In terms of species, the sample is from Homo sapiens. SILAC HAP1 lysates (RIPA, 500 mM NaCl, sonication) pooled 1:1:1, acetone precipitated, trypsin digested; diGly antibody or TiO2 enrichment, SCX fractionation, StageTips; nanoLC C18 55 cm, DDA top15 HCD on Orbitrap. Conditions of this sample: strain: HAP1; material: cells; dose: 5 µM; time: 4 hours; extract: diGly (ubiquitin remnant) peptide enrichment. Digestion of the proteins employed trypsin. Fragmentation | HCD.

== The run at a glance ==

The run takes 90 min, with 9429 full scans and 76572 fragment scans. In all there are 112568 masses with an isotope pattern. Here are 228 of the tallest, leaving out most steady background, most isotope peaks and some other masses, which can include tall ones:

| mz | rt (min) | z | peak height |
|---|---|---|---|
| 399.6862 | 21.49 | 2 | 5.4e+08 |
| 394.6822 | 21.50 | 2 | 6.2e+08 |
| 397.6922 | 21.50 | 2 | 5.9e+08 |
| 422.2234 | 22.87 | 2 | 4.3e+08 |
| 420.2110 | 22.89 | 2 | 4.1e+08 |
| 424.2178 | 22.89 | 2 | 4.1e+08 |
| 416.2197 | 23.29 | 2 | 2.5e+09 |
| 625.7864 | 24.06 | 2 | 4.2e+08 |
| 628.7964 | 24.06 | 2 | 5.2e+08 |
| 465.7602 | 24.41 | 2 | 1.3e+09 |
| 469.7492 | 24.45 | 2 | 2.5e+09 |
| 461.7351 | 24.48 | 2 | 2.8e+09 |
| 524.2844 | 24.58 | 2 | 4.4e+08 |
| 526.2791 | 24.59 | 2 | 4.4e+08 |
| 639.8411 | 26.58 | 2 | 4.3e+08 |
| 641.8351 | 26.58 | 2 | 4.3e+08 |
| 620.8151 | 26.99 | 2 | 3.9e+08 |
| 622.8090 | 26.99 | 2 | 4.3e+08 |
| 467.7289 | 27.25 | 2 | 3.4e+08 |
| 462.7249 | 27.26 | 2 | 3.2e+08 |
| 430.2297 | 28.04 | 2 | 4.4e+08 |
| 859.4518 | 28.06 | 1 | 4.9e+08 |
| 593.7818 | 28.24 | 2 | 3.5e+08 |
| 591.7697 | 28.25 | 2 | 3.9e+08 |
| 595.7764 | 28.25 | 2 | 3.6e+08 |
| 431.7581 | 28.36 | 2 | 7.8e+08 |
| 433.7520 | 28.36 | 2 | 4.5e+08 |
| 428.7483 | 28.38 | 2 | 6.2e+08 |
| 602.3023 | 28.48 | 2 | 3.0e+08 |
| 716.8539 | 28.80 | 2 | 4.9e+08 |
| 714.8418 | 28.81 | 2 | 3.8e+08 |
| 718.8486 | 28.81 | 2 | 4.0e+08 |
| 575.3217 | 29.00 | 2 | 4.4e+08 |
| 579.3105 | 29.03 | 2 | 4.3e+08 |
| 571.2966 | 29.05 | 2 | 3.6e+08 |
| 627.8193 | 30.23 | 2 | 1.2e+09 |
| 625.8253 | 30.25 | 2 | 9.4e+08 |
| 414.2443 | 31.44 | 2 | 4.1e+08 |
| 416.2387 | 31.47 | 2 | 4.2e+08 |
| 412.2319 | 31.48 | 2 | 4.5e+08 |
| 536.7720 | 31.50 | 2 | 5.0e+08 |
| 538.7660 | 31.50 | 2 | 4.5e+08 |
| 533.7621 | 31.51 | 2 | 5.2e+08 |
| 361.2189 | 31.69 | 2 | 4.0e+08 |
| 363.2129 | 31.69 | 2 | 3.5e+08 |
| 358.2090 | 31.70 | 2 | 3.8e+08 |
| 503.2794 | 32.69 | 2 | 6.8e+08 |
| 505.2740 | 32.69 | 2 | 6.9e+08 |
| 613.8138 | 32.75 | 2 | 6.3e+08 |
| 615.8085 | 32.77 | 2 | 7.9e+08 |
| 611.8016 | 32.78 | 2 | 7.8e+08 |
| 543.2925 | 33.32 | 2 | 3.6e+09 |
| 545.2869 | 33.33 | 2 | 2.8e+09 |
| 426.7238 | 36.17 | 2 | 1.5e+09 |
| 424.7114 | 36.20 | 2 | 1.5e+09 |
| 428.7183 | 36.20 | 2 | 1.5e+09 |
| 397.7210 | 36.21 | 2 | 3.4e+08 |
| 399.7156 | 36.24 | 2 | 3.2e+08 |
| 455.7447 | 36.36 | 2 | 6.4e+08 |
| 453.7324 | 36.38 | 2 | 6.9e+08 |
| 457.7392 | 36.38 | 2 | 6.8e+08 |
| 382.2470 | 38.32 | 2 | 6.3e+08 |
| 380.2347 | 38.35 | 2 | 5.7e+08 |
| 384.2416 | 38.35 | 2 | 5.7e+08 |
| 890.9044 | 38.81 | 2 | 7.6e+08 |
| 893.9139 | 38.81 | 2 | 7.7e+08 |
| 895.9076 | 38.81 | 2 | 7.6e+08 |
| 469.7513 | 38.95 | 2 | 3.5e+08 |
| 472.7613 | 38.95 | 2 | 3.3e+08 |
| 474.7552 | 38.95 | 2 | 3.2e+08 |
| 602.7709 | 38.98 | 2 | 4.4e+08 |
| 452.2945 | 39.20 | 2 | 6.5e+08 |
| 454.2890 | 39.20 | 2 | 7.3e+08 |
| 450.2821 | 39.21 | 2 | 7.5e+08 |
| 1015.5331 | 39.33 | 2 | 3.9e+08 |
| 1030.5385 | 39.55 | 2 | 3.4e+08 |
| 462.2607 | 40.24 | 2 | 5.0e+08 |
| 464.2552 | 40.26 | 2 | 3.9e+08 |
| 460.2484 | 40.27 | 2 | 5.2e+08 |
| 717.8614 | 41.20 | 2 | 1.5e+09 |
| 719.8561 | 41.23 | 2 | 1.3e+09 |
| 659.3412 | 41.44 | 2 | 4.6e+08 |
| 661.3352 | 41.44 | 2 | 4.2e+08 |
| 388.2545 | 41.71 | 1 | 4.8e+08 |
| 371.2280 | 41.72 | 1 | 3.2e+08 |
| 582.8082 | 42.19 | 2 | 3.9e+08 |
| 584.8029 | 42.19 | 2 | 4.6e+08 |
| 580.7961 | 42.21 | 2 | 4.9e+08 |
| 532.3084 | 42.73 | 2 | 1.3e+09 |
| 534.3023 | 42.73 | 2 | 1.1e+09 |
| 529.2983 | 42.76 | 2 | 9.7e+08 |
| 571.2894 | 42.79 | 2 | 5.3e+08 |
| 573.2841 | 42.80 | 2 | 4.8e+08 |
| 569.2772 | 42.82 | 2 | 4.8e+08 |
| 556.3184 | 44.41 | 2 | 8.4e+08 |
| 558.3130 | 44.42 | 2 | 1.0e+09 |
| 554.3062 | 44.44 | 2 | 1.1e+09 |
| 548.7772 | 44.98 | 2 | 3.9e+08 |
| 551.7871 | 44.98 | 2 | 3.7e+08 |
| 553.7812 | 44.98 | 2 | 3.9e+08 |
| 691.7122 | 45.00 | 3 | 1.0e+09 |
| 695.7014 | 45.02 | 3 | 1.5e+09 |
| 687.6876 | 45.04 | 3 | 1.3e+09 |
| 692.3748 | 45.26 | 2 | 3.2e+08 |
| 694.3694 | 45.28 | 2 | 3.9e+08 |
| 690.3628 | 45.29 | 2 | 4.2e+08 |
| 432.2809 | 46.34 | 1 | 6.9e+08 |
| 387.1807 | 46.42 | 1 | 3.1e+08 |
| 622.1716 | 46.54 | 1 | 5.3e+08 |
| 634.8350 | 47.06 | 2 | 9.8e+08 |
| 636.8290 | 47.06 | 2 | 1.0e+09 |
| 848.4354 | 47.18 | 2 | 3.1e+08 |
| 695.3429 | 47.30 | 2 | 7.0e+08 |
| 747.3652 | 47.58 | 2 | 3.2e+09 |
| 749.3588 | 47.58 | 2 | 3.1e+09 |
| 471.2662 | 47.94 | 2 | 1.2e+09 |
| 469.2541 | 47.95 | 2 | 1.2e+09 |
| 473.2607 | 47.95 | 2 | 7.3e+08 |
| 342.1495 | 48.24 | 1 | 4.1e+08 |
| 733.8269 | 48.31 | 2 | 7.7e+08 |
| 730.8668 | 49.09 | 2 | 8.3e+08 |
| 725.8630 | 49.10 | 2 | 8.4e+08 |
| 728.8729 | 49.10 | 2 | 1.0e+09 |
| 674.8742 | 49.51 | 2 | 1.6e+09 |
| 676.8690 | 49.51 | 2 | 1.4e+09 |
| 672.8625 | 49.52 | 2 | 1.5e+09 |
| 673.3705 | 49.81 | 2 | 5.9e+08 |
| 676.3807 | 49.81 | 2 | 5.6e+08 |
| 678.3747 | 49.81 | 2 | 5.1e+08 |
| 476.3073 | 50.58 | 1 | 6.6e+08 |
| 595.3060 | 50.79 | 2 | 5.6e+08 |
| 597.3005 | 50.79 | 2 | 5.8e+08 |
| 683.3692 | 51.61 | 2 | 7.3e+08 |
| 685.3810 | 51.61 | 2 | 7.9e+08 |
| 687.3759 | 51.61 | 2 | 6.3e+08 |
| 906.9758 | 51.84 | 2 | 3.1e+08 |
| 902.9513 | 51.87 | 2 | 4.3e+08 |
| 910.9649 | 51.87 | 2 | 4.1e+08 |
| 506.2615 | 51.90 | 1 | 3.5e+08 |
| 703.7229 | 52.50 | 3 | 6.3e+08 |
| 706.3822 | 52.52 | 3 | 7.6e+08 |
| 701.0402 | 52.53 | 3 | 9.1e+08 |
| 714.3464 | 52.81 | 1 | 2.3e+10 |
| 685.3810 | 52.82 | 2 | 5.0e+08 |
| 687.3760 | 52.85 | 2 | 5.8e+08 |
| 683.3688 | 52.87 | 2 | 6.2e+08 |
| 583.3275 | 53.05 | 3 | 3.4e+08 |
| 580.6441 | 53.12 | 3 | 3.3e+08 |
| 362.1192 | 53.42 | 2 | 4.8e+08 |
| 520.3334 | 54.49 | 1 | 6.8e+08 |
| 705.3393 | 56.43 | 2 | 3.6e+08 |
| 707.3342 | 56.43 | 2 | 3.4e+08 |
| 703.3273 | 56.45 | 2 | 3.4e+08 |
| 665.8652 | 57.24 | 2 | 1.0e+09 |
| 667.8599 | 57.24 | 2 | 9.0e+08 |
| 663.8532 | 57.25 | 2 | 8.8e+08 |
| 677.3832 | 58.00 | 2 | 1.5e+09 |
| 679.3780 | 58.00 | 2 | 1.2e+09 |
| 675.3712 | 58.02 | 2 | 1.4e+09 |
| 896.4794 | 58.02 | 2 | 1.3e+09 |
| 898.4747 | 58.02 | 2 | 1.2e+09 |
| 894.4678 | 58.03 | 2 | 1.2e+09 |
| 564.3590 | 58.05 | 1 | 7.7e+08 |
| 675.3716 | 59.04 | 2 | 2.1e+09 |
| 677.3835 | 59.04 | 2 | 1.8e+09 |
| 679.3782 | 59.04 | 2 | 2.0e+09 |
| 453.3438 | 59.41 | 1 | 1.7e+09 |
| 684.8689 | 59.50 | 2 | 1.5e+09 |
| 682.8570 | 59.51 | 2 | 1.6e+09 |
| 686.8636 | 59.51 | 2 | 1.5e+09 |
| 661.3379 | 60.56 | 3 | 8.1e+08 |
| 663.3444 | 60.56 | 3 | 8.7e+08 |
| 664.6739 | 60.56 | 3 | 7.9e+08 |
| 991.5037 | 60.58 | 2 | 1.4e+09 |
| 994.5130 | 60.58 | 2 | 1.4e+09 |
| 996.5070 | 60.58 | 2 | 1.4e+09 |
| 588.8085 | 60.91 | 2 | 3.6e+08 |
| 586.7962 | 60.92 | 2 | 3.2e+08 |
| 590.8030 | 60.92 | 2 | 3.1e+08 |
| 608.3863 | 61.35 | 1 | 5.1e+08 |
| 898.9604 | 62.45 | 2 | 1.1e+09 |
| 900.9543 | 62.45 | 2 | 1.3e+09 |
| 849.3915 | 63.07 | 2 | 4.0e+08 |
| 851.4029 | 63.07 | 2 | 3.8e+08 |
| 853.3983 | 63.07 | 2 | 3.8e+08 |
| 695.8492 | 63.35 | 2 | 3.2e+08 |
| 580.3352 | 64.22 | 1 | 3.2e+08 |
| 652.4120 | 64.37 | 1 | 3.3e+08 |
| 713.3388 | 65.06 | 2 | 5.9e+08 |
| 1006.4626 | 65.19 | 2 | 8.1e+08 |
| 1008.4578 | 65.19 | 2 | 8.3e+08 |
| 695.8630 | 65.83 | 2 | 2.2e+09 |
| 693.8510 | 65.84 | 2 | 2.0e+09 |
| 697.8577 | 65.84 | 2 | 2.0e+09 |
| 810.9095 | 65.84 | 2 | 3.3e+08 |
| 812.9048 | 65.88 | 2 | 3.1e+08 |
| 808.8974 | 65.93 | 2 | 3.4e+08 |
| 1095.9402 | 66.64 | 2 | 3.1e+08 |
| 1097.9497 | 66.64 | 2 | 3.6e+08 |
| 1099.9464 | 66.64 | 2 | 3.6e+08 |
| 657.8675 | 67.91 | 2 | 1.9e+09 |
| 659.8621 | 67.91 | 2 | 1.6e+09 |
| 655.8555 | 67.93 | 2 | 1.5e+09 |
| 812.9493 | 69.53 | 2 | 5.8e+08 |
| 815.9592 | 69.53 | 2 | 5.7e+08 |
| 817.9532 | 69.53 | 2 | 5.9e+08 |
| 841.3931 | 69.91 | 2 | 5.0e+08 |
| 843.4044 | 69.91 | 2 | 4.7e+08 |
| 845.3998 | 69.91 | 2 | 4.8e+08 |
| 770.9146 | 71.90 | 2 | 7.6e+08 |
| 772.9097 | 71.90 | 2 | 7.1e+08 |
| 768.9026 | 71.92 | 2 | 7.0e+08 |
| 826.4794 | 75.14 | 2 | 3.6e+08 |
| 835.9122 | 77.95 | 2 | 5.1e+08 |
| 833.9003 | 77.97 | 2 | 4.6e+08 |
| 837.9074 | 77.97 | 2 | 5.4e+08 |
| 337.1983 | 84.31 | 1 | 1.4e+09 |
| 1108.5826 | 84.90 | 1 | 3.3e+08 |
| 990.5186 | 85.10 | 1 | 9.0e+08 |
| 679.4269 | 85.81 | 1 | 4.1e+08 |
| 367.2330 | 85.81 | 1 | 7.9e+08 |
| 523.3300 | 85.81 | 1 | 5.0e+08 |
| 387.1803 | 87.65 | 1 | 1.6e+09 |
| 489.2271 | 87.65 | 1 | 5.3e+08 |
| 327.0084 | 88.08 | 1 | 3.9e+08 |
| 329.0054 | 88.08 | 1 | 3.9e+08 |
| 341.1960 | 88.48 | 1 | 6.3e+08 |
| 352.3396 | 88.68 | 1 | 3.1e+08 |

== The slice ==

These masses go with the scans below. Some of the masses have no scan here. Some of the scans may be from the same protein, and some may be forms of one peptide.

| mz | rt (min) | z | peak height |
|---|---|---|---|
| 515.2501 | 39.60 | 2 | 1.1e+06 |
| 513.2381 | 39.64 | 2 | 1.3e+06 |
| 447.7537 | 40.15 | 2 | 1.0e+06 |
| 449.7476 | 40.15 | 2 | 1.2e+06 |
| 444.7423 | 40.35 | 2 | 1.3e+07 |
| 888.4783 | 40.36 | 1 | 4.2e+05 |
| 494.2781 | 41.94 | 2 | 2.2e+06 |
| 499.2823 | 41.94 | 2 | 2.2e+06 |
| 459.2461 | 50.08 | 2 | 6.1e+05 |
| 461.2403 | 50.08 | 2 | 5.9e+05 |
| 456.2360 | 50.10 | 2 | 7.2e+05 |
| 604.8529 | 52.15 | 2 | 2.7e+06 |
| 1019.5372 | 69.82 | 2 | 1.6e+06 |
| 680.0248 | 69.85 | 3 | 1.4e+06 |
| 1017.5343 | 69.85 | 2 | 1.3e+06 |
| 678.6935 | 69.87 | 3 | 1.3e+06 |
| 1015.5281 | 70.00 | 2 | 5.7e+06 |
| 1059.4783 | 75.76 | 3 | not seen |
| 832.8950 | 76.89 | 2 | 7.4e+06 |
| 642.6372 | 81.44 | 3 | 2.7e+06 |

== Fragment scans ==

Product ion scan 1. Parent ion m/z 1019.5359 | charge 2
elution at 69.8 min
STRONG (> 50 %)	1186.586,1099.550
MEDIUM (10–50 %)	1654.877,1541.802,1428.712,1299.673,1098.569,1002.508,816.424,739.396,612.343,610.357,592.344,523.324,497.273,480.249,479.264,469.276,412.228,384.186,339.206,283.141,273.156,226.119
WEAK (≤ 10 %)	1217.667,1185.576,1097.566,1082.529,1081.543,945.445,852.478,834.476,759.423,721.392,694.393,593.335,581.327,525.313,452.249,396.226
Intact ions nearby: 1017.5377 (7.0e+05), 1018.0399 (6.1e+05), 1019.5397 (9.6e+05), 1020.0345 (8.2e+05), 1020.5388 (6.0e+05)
Interpreted peaks: 412.23 y3; 525.31 y4; 612.34 y5; 759.42 y6; 816.42 y7; 1002.51 y9; 1099.55 y10; 1186.59 y11; 1299.67 y12; 1428.71 y13; 1541.80 y14; 1654.88 y15; 384.19 b4; 497.27 b5; 610.36 b6; 739.40 b7; 852.48 b8; 1081.54 y10-18; 1082.53 y10-17; 479.26 b5-18; 480.25 b5-17; 592.34 b6-18; 593.34 b6-17; 721.39 b7-18; 834.48 b8-18; 469.28 a5; 226.12 internal PQ; 283.14 internal GPQ; 339.21 internal PQL; 396.23 internal GPQL; 581.33 internal PQLLE
Possible identities:
1. TGPQLLELSPGEGFSIQEK[Label:13C(6)15N(2)]	very strong
Source protein: Dystonin (DST, Q03001)

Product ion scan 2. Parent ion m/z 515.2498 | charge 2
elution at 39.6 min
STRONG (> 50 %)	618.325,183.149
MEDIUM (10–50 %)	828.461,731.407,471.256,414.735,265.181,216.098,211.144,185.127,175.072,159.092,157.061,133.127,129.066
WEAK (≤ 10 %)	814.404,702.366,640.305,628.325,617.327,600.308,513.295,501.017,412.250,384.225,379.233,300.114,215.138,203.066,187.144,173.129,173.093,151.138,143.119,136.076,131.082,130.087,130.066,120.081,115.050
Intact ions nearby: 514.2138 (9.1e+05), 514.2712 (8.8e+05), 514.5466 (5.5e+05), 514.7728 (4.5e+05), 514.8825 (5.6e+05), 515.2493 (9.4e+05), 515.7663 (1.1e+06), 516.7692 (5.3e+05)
Interpreted peaks: 151.14 y1; 265.18 y2; 412.25 y3; 513.30 y4; 628.33 y5; 814.40 y6; 216.10 b2; 133.13 y1-18; 120.08 imm. F; 159.09 imm. W
Possible identities:
1. TNWDTFNK[Label:2H(4)]	strong
Source protein: Dystonin (DST, Q03001)

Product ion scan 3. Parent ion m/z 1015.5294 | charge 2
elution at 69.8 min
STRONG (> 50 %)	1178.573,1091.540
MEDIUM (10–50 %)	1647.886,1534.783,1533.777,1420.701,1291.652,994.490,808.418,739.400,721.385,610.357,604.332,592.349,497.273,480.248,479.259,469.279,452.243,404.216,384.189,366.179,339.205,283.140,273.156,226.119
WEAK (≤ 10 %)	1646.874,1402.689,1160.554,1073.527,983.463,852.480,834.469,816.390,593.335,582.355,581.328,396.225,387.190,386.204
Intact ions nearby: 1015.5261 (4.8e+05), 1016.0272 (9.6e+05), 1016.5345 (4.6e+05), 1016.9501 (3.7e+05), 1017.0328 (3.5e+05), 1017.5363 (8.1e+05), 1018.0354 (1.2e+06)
Against scan 1, this peptide measures about 8.01 Da lighter. The peaks in common include that scan's b4, b5, b6, b7 and b8. Moved by the same mass: that scan's y3 to 404.22, y5 to 604.33, y7 to 808.42, y9 to 994.49, y10 to 1091.54.
Interpreted peaks: 404.22 y3; 604.33 y5; 808.42 y7; 994.49 y9; 1091.54 y10; 1178.57 y11; 1291.65 y12; 1420.70 y13; 1533.78 y14; 1646.87 y15; 384.19 b4; 497.27 b5; 610.36 b6; 739.40 b7; 852.48 b8; 386.20 y3-18; 387.19 y3-17; 1073.53 y10-18; 1160.55 y11-18; 1402.69 y13-18; 366.18 b4-18; 479.26 b5-18; 480.25 b5-17; 592.35 b6-18; 593.34 b6-17; 721.39 b7-18; 834.47 b8-18; 469.28 a5; 226.12 internal PQ; 283.14 internal GPQ; 339.21 internal PQL; 396.23 internal GPQL; 581.33 internal PQLLE; 1534.78 y14 13C; 1647.89 y15 13C
Possible identities:
1. TGPQLLELSPGEGFSIQEK	very strong
Source protein: Dystonin (DST, Q03001)

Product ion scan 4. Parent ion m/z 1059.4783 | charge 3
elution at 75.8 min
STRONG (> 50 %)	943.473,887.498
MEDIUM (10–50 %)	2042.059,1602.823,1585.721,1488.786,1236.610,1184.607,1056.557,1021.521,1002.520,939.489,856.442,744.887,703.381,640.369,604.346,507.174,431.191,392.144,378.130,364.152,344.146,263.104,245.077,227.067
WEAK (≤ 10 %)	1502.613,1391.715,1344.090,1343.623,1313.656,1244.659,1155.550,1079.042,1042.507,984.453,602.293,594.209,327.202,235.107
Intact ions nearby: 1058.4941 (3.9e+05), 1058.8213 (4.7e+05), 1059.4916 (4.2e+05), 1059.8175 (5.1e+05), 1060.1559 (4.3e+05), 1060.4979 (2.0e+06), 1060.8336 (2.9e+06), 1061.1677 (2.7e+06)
Interpreted peaks: 327.20 y3; 640.37 y6; 856.44 y8; 943.47 y9; 1056.56 y10; 1184.61 y11; 1313.66 y12; 344.15 b3; 392.14 internal DEF
Possible identities:
1. VDEFPLC[+125.0477]GHM[+15.9949]VSDEYEQLSSEALEAAR[+10.0083]	strong
Source protein: Large ribosomal subunit protein uL16 (RPL10, P27635)

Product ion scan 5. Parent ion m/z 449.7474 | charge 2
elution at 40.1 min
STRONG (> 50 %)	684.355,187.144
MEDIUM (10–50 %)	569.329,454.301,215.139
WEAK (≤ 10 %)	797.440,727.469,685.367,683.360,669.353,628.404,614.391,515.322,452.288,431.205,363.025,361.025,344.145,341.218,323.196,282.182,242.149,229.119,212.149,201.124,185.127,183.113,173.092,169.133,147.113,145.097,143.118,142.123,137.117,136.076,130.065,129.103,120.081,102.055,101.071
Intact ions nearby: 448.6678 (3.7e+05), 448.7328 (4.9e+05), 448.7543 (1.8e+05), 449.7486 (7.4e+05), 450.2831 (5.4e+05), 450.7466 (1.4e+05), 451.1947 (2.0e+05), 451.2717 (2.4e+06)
Interpreted peaks: 185.13 y1; 242.15 y2; 341.22 y3; 454.30 y4; 569.33 y5; 684.36 y6; 797.44 y7; 215.14 b2; 187.14 a2; 201.12 internal LD-28; 229.12 internal LD; 344.15 internal LDD
Possible identities:
1. TLDDIVGR[Label:13C(6)15N(4)]	very strong
Source protein: Dystonin (DST, Q03001)

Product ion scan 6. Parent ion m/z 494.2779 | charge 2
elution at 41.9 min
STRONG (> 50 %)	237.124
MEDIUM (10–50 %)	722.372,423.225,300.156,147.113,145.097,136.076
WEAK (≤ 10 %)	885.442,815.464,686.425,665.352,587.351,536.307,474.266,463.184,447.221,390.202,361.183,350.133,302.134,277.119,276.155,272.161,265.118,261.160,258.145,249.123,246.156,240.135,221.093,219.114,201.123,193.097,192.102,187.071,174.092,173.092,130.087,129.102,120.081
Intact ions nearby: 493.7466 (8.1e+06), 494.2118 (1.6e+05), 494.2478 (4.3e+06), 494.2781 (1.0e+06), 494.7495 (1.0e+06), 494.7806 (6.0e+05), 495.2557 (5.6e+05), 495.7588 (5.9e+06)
Interpreted peaks: 246.16 y2; 361.18 y3; 474.27 y4; 587.35 y5; 686.43 y6; 815.46 y7; 173.09 b2; 302.13 b3; 145.10 a2
Possible identities:
1. TAEVLLDAR	very strong
Source protein: Dystonin (DST, Q03001)
Likely co-fragmented peptide: TYGEIFEK (2+, m/z 493.75): 147.11 y1; 265.12 b2; 276.16 y2; 423.23 y3; 536.31 y4; 665.35 y5; 722.37 y6; 885.44 y7

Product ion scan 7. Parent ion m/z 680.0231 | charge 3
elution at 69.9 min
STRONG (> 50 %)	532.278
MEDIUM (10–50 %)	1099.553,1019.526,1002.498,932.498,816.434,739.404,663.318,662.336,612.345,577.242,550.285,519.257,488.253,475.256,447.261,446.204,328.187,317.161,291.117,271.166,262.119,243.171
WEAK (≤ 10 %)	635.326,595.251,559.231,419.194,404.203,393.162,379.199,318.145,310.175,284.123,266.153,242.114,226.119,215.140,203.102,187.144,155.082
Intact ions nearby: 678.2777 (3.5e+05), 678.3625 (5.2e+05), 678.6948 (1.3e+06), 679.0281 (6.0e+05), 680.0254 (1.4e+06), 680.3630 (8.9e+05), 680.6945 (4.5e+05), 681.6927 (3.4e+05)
Same neutral mass as scan 1, at another charge and at about the same time. Shared peaks include scan 1's b7, y5, y7, y9 and y10.
Interpreted peaks: 612.35 y5; 816.43 y7; 1002.50 y9; 1099.55 y10; 550.29 y10^2+; 739.40 b7
Possible identities:
1. TGPQLLELSPGEGFSIQEK[Label:13C(6)15N(2)]	strong
Source protein: Dystonin (DST, Q03001)

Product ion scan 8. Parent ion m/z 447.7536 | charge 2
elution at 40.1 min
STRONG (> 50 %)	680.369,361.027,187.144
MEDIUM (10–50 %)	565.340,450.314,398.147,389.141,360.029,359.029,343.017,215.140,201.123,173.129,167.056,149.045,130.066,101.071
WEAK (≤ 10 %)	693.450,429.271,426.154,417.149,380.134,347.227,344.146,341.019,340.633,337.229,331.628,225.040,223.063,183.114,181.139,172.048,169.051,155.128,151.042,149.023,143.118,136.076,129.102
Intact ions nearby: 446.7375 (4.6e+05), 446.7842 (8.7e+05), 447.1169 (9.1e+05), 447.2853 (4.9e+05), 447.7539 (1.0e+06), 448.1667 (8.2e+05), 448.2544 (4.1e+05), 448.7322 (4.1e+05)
Relative to scan 5, the neutral mass is about 3.99 Da lighter. Shared peaks include that scan's b2. Moved by the same mass: that scan's y1 to 181.14, y3 to 337.23, y4 to 450.31, y5 to 565.34, y6 to 680.37.
Interpreted peaks: 181.14 y1; 337.23 y3; 450.31 y4; 565.34 y5; 680.37 y6; 215.14 b2; 187.14 a2; 344.15 internal LDD
Possible identities:
1. TLDDIVGR[Label:13C(6)]	very strong
Source protein: Dystonin (DST, Q03001)

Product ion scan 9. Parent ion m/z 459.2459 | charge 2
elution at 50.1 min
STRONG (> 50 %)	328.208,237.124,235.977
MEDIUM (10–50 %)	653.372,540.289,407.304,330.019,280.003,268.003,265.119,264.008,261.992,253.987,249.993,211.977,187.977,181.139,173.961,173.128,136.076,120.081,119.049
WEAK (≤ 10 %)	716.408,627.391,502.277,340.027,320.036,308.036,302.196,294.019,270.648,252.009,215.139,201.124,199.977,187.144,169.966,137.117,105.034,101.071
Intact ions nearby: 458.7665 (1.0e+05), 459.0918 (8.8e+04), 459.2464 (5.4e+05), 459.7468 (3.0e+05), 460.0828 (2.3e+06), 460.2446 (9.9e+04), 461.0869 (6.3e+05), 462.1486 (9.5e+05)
Interpreted peaks: 181.14 y1; 328.21 y2; 540.29 y4; 270.65 y4^2+; 653.37 y5; 265.12 b2; 237.12 a2; 120.08 imm. F; 136.08 imm. Y
Possible identities:
1. TYLPDFR[Label:13C(6)]	strong
Source protein: GDP-L-fucose synthase (GFUS, Q13630)

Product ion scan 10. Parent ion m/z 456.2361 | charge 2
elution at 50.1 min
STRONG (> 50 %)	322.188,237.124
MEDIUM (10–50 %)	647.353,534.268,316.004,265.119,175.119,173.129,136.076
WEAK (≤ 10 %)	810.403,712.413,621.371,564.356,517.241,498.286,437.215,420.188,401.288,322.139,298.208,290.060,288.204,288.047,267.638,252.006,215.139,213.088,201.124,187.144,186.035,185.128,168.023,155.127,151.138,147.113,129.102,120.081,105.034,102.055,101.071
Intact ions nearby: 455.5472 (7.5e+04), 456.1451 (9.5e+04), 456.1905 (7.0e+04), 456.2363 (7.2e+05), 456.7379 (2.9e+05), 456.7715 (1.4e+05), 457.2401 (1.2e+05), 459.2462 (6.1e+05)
Against scan 9, this peptide measures about 6.02 Da lighter. Shared peaks include that scan's b2. Shifted by that mass, divided by the ion's charge: scan 9's y1 to 175.12, y2 to 322.19, y4 to 534.27, y4^2+ to 267.64, y5 to 647.35.
Interpreted peaks: 175.12 y1; 322.19 y2; 437.22 y3; 534.27 y4; 267.64 y4^2+; 647.35 y5; 265.12 b2; 420.19 y3-17; 517.24 y4-17; 237.12 a2; 213.09 internal PD; 120.08 imm. F; 136.08 imm. Y
Possible identities:
1. TYLPDFR	very strong
Source protein: GDP-L-fucose synthase (GFUS, Q13630)

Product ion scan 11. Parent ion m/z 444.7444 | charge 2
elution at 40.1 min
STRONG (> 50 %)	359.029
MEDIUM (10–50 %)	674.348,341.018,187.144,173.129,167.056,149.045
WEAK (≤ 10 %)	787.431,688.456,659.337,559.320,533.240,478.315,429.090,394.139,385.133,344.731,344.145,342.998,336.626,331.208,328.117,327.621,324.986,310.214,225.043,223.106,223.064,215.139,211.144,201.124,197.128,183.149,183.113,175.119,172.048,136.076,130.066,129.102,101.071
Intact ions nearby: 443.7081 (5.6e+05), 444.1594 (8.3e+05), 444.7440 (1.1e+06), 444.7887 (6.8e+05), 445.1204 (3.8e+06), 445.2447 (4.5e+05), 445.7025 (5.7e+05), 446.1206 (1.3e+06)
Against scan 8, the neutral mass is about 6.02 Da lighter. Recurring here: scan 8's b2. Moved by the same mass: that scan's y1 to 175.12, y3 to 331.21, y5 to 559.32, y6 to 674.35.
Interpreted peaks: 175.12 y1; 331.21 y3; 559.32 y5; 674.35 y6; 787.43 y7; 215.14 b2; 197.13 b2-18; 187.14 a2; 344.15 internal LDD
Possible identities:
1. TLDDIVGR	very strong
Source protein: Dystonin (DST, Q03001)

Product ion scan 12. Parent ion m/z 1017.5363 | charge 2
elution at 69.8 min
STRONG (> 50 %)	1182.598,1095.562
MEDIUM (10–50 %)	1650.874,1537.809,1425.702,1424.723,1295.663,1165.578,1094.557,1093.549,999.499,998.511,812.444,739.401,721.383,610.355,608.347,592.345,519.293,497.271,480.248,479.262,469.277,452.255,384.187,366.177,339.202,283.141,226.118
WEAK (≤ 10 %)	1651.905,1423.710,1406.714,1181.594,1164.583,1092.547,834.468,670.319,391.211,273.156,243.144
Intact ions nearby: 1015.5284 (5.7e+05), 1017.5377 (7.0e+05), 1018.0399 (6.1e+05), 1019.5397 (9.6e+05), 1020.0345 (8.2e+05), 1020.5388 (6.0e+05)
Compared with scan 3, the neutral mass is about 4.01 Da heavier. The peaks in common include that scan's b4, b5, b6 and b7. Moved by the same mass: scan 3's y5 to 608.35, y7 to 812.44, y9 to 998.51, y10 to 1095.56, y11 to 1182.60.
Interpreted peaks: 608.35 y5; 812.44 y7; 998.51 y9; 1095.56 y10; 1182.60 y11; 1295.66 y12; 1424.72 y13; 1537.81 y14; 1650.87 y15; 384.19 b4; 497.27 b5; 610.36 b6; 739.40 b7; 391.21 y3-17; 1164.58 y11-18; 1165.58 y11-17; 1406.71 y13-18; 366.18 b4-18; 479.26 b5-18; 480.25 b5-17; 592.35 b6-18; 721.38 b7-18; 834.47 b8-18; 469.28 a5; 226.12 internal PQ; 283.14 internal GPQ; 339.20 internal PQL
Possible identities:
1. TGPQLLELSPGEGFSIQEK[Label:2H(4)]	very strong
Source protein: Dystonin (DST, Q03001)

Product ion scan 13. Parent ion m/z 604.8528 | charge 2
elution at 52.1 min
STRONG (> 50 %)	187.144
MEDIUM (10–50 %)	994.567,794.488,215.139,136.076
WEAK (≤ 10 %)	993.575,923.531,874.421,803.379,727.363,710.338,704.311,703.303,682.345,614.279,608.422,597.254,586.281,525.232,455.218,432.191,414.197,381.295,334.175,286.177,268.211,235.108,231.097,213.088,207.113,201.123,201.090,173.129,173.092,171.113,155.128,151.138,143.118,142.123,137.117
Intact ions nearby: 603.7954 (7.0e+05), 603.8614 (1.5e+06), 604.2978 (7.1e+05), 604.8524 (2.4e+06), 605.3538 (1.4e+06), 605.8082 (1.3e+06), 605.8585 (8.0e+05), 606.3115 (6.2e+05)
Interpreted peaks: 155.13 y1; 268.21 y2; 381.30 y3; 608.42 y5; 794.49 y7; 923.53 y8; 994.57 y9; 215.14 b2; 286.18 b3; 137.12 y1-18; 187.14 a2; 414.20 internal GENL
Possible identities:
1. TIAEGENLLLK[Label:13C(6)15N(2)]	very strong
Source protein: Dystonin (DST, Q03001)

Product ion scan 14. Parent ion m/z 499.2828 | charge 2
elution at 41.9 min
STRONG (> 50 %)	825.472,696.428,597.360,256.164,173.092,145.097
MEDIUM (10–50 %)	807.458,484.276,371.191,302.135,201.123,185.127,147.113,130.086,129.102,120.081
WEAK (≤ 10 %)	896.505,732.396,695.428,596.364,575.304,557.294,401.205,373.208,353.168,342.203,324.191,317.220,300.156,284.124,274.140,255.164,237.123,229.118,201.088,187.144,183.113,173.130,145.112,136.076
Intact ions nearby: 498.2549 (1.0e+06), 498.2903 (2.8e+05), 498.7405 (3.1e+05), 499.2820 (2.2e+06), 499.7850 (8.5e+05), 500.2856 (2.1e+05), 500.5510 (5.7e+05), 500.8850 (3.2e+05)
Relative to scan 6, this peptide measures about 10.01 Da heavier. The peaks in common include that scan's b2 and b3. Moved by the same mass: scan 6's y2 to 256.16, y3 to 371.19, y4 to 484.28, y5 to 597.36, y6 to 696.43.
Interpreted peaks: 185.13 y1; 256.16 y2; 371.19 y3; 484.28 y4; 597.36 y5; 696.43 y6; 825.47 y7; 896.51 y8; 173.09 b2; 302.14 b3; 401.21 b4; 807.46 y7-18; 284.12 b3-18; 145.10 a2; 274.14 a3; 373.21 a4; 201.09 internal AE; 201.12 internal EV-28; 229.12 internal EV; 300.16 internal AEV; 324.19 internal EVL-18; 342.20 internal EVL
Possible identities:
1. TAEVLLDAR[Label:13C(6)15N(4)]	very strong
Source protein: Dystonin (DST, Q03001)

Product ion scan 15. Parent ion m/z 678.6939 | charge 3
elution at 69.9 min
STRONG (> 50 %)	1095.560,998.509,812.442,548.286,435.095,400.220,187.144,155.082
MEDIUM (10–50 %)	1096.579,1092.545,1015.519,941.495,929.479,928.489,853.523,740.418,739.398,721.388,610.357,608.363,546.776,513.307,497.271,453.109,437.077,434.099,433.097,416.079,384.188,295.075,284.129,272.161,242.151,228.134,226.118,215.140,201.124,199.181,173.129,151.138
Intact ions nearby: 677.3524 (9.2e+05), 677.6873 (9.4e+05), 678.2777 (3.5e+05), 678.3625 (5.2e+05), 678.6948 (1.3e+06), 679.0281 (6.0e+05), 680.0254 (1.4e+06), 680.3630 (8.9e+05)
Same neutral mass as scan 12, at another charge and at about the same time. Recurring here: scan 12's b4, b5, b6, b7, y7, y9 and y10.
Interpreted peaks: 151.14 y1; 608.36 y5; 812.44 y7; 941.50 y8; 998.51 y9; 1095.56 y10; 548.29 y10^2+; 384.19 b4; 497.27 b5; 610.36 b6; 739.40 b7; 721.39 b7-18; 228.13 a3; 155.08 internal GP; 173.13 internal LS-28; 201.12 internal LS; 226.12 internal PQ; 242.15 internal QL
Possible identities:
1. TGPQLLELSPGEGFSIQEK[Label:2H(4)]	very strong
Source protein: Dystonin (DST, Q03001)

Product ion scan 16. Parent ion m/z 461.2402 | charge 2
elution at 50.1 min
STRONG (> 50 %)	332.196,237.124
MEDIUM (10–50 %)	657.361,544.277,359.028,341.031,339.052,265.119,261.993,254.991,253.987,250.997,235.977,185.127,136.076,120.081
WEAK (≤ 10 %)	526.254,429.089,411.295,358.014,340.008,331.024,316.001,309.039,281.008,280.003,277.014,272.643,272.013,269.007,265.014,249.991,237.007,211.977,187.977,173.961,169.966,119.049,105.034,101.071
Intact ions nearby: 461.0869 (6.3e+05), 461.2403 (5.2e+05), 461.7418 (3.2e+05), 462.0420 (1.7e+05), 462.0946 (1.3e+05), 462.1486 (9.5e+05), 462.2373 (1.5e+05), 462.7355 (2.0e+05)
Compared with scan 10, this peptide measures about 10.01 Da heavier. Shared peaks include that scan's b2. Moved by the same mass, divided by the ion's charge: that scan's y1 to 185.13, y2 to 332.20, y4 to 544.28, y4^2+ to 272.64, y5 to 657.36.
Interpreted peaks: 185.13 y1; 332.20 y2; 544.28 y4; 272.64 y4^2+; 657.36 y5; 265.12 b2; 237.12 a2; 120.08 imm. F; 136.08 imm. Y
Possible identities:
1. TYLPDFR[Label:13C(6)15N(4)]	strong
Source protein: GDP-L-fucose synthase (GFUS, Q13630)

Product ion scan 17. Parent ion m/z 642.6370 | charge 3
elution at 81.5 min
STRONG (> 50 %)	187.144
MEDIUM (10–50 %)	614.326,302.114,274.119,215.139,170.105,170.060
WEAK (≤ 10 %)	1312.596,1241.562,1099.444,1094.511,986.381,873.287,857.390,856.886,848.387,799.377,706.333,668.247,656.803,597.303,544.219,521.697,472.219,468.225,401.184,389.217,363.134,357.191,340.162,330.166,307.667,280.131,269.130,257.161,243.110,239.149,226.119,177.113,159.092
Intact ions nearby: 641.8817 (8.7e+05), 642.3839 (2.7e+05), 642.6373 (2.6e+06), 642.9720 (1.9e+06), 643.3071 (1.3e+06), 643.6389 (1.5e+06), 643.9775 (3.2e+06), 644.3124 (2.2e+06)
Interpreted peaks: no assignments
Possible identities: unidentified

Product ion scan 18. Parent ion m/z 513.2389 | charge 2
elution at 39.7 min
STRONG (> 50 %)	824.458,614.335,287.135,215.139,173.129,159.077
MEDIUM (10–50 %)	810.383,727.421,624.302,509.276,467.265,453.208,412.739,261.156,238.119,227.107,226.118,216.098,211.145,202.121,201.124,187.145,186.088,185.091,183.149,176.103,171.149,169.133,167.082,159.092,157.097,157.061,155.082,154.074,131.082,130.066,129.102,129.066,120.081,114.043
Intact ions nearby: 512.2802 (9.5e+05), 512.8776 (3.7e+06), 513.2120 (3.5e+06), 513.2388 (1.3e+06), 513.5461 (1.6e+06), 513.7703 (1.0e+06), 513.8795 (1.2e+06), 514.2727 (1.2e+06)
Compared with scan 2, this peptide measures about 4.02 Da lighter. Recurring here: that scan's b2. Moved by the same mass: that scan's y2 to 261.16, y4 to 509.28, y5 to 624.30, y6 to 810.38.
Interpreted peaks: 261.16 y2; 509.28 y4; 624.30 y5; 810.38 y6; 216.10 b2; 129.10 y1-18; 120.08 imm. F; 159.09 imm. W
Possible identities:
1. TNWDTFNK	strong
Source protein: Dystonin (DST, Q03001)

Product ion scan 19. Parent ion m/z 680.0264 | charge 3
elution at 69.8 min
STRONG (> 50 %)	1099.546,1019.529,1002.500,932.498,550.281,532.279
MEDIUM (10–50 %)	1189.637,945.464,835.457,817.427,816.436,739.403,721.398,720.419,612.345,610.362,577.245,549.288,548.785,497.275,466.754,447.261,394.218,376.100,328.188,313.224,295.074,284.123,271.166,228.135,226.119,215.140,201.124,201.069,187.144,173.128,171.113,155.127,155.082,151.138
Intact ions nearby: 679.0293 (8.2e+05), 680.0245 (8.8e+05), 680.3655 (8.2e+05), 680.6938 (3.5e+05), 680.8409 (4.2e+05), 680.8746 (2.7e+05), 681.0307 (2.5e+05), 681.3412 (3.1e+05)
The same neutral mass as scan 1, at another charge and at about the same time. The peaks in common include scan 1's b5, b6, b7, y5, y7, y9 and y10.
Interpreted peaks: 155.13 y1; 612.35 y5; 816.44 y7; 1002.50 y9; 1099.55 y10; 550.28 y10^2+; 497.28 b5; 610.36 b6; 739.40 b7; 394.22 y3-18; 721.40 b7-18; 835.46 b8-17; 1019.53 b10-17; 228.14 a3; 155.08 internal GP; 173.13 internal LS-28; 201.12 internal LS; 226.12 internal PQ; 284.12 internal PGE
Possible identities:
1. TGPQLLELSPGEGFSIQEK[Label:13C(6)15N(2)]	very strong
Source protein: Dystonin (DST, Q03001)

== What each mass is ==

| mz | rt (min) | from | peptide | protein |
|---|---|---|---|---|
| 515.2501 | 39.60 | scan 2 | TNWDTFNK[Label:2H(4)] | DST |
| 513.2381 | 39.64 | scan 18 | TNWDTFNK | DST |
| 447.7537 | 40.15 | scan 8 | TLDDIVGR[Label:13C(6)] | DST |
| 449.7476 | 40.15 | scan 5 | TLDDIVGR[Label:13C(6)15N(4)] | DST |
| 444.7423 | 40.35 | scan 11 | TLDDIVGR | DST |
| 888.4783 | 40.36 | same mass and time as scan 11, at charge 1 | TLDDIVGR | DST |
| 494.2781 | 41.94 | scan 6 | TAEVLLDAR | DST |
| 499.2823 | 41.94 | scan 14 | TAEVLLDAR[Label:13C(6)15N(4)] | DST |
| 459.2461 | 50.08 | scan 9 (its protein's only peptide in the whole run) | TYLPDFR[Label:13C(6)] | GFUS (rests on one peptide) |
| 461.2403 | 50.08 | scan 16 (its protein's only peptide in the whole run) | TYLPDFR[Label:13C(6)15N(4)] | GFUS (rests on one peptide) |
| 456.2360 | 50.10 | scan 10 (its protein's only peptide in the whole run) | TYLPDFR | GFUS (rests on one peptide) |
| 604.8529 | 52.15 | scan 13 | TIAEGENLLLK[Label:13C(6)15N(2)] | DST |
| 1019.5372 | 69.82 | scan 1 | TGPQLLELSPGEGFSIQEK[Label:13C(6)15N(2)] | DST |
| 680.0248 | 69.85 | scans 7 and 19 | TGPQLLELSPGEGFSIQEK[Label:13C(6)15N(2)] | DST |
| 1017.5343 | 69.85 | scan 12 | TGPQLLELSPGEGFSIQEK[Label:2H(4)] | DST |
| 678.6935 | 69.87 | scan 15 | TGPQLLELSPGEGFSIQEK[Label:2H(4)] | DST |
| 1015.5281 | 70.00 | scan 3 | TGPQLLELSPGEGFSIQEK | DST |
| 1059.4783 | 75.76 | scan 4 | VDEFPLC[+125.0477]GHM[+15.9949]VSDEYEQLSSEALEAAR[+10.0083] | RPL10 |
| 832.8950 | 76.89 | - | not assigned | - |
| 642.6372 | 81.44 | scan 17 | not assigned | - |

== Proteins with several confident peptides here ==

- Scans 1, 2, 3, 5, 6, 7, 8, 11, 12, 13, 14, 15, 18 and 19: 5 peptides of Dystonin (DST, Q03001). These scans cover residues 4109-4117, 4130-4137, 4906-4916, 4934-4941 and 6000-6018 of its 7570 residues.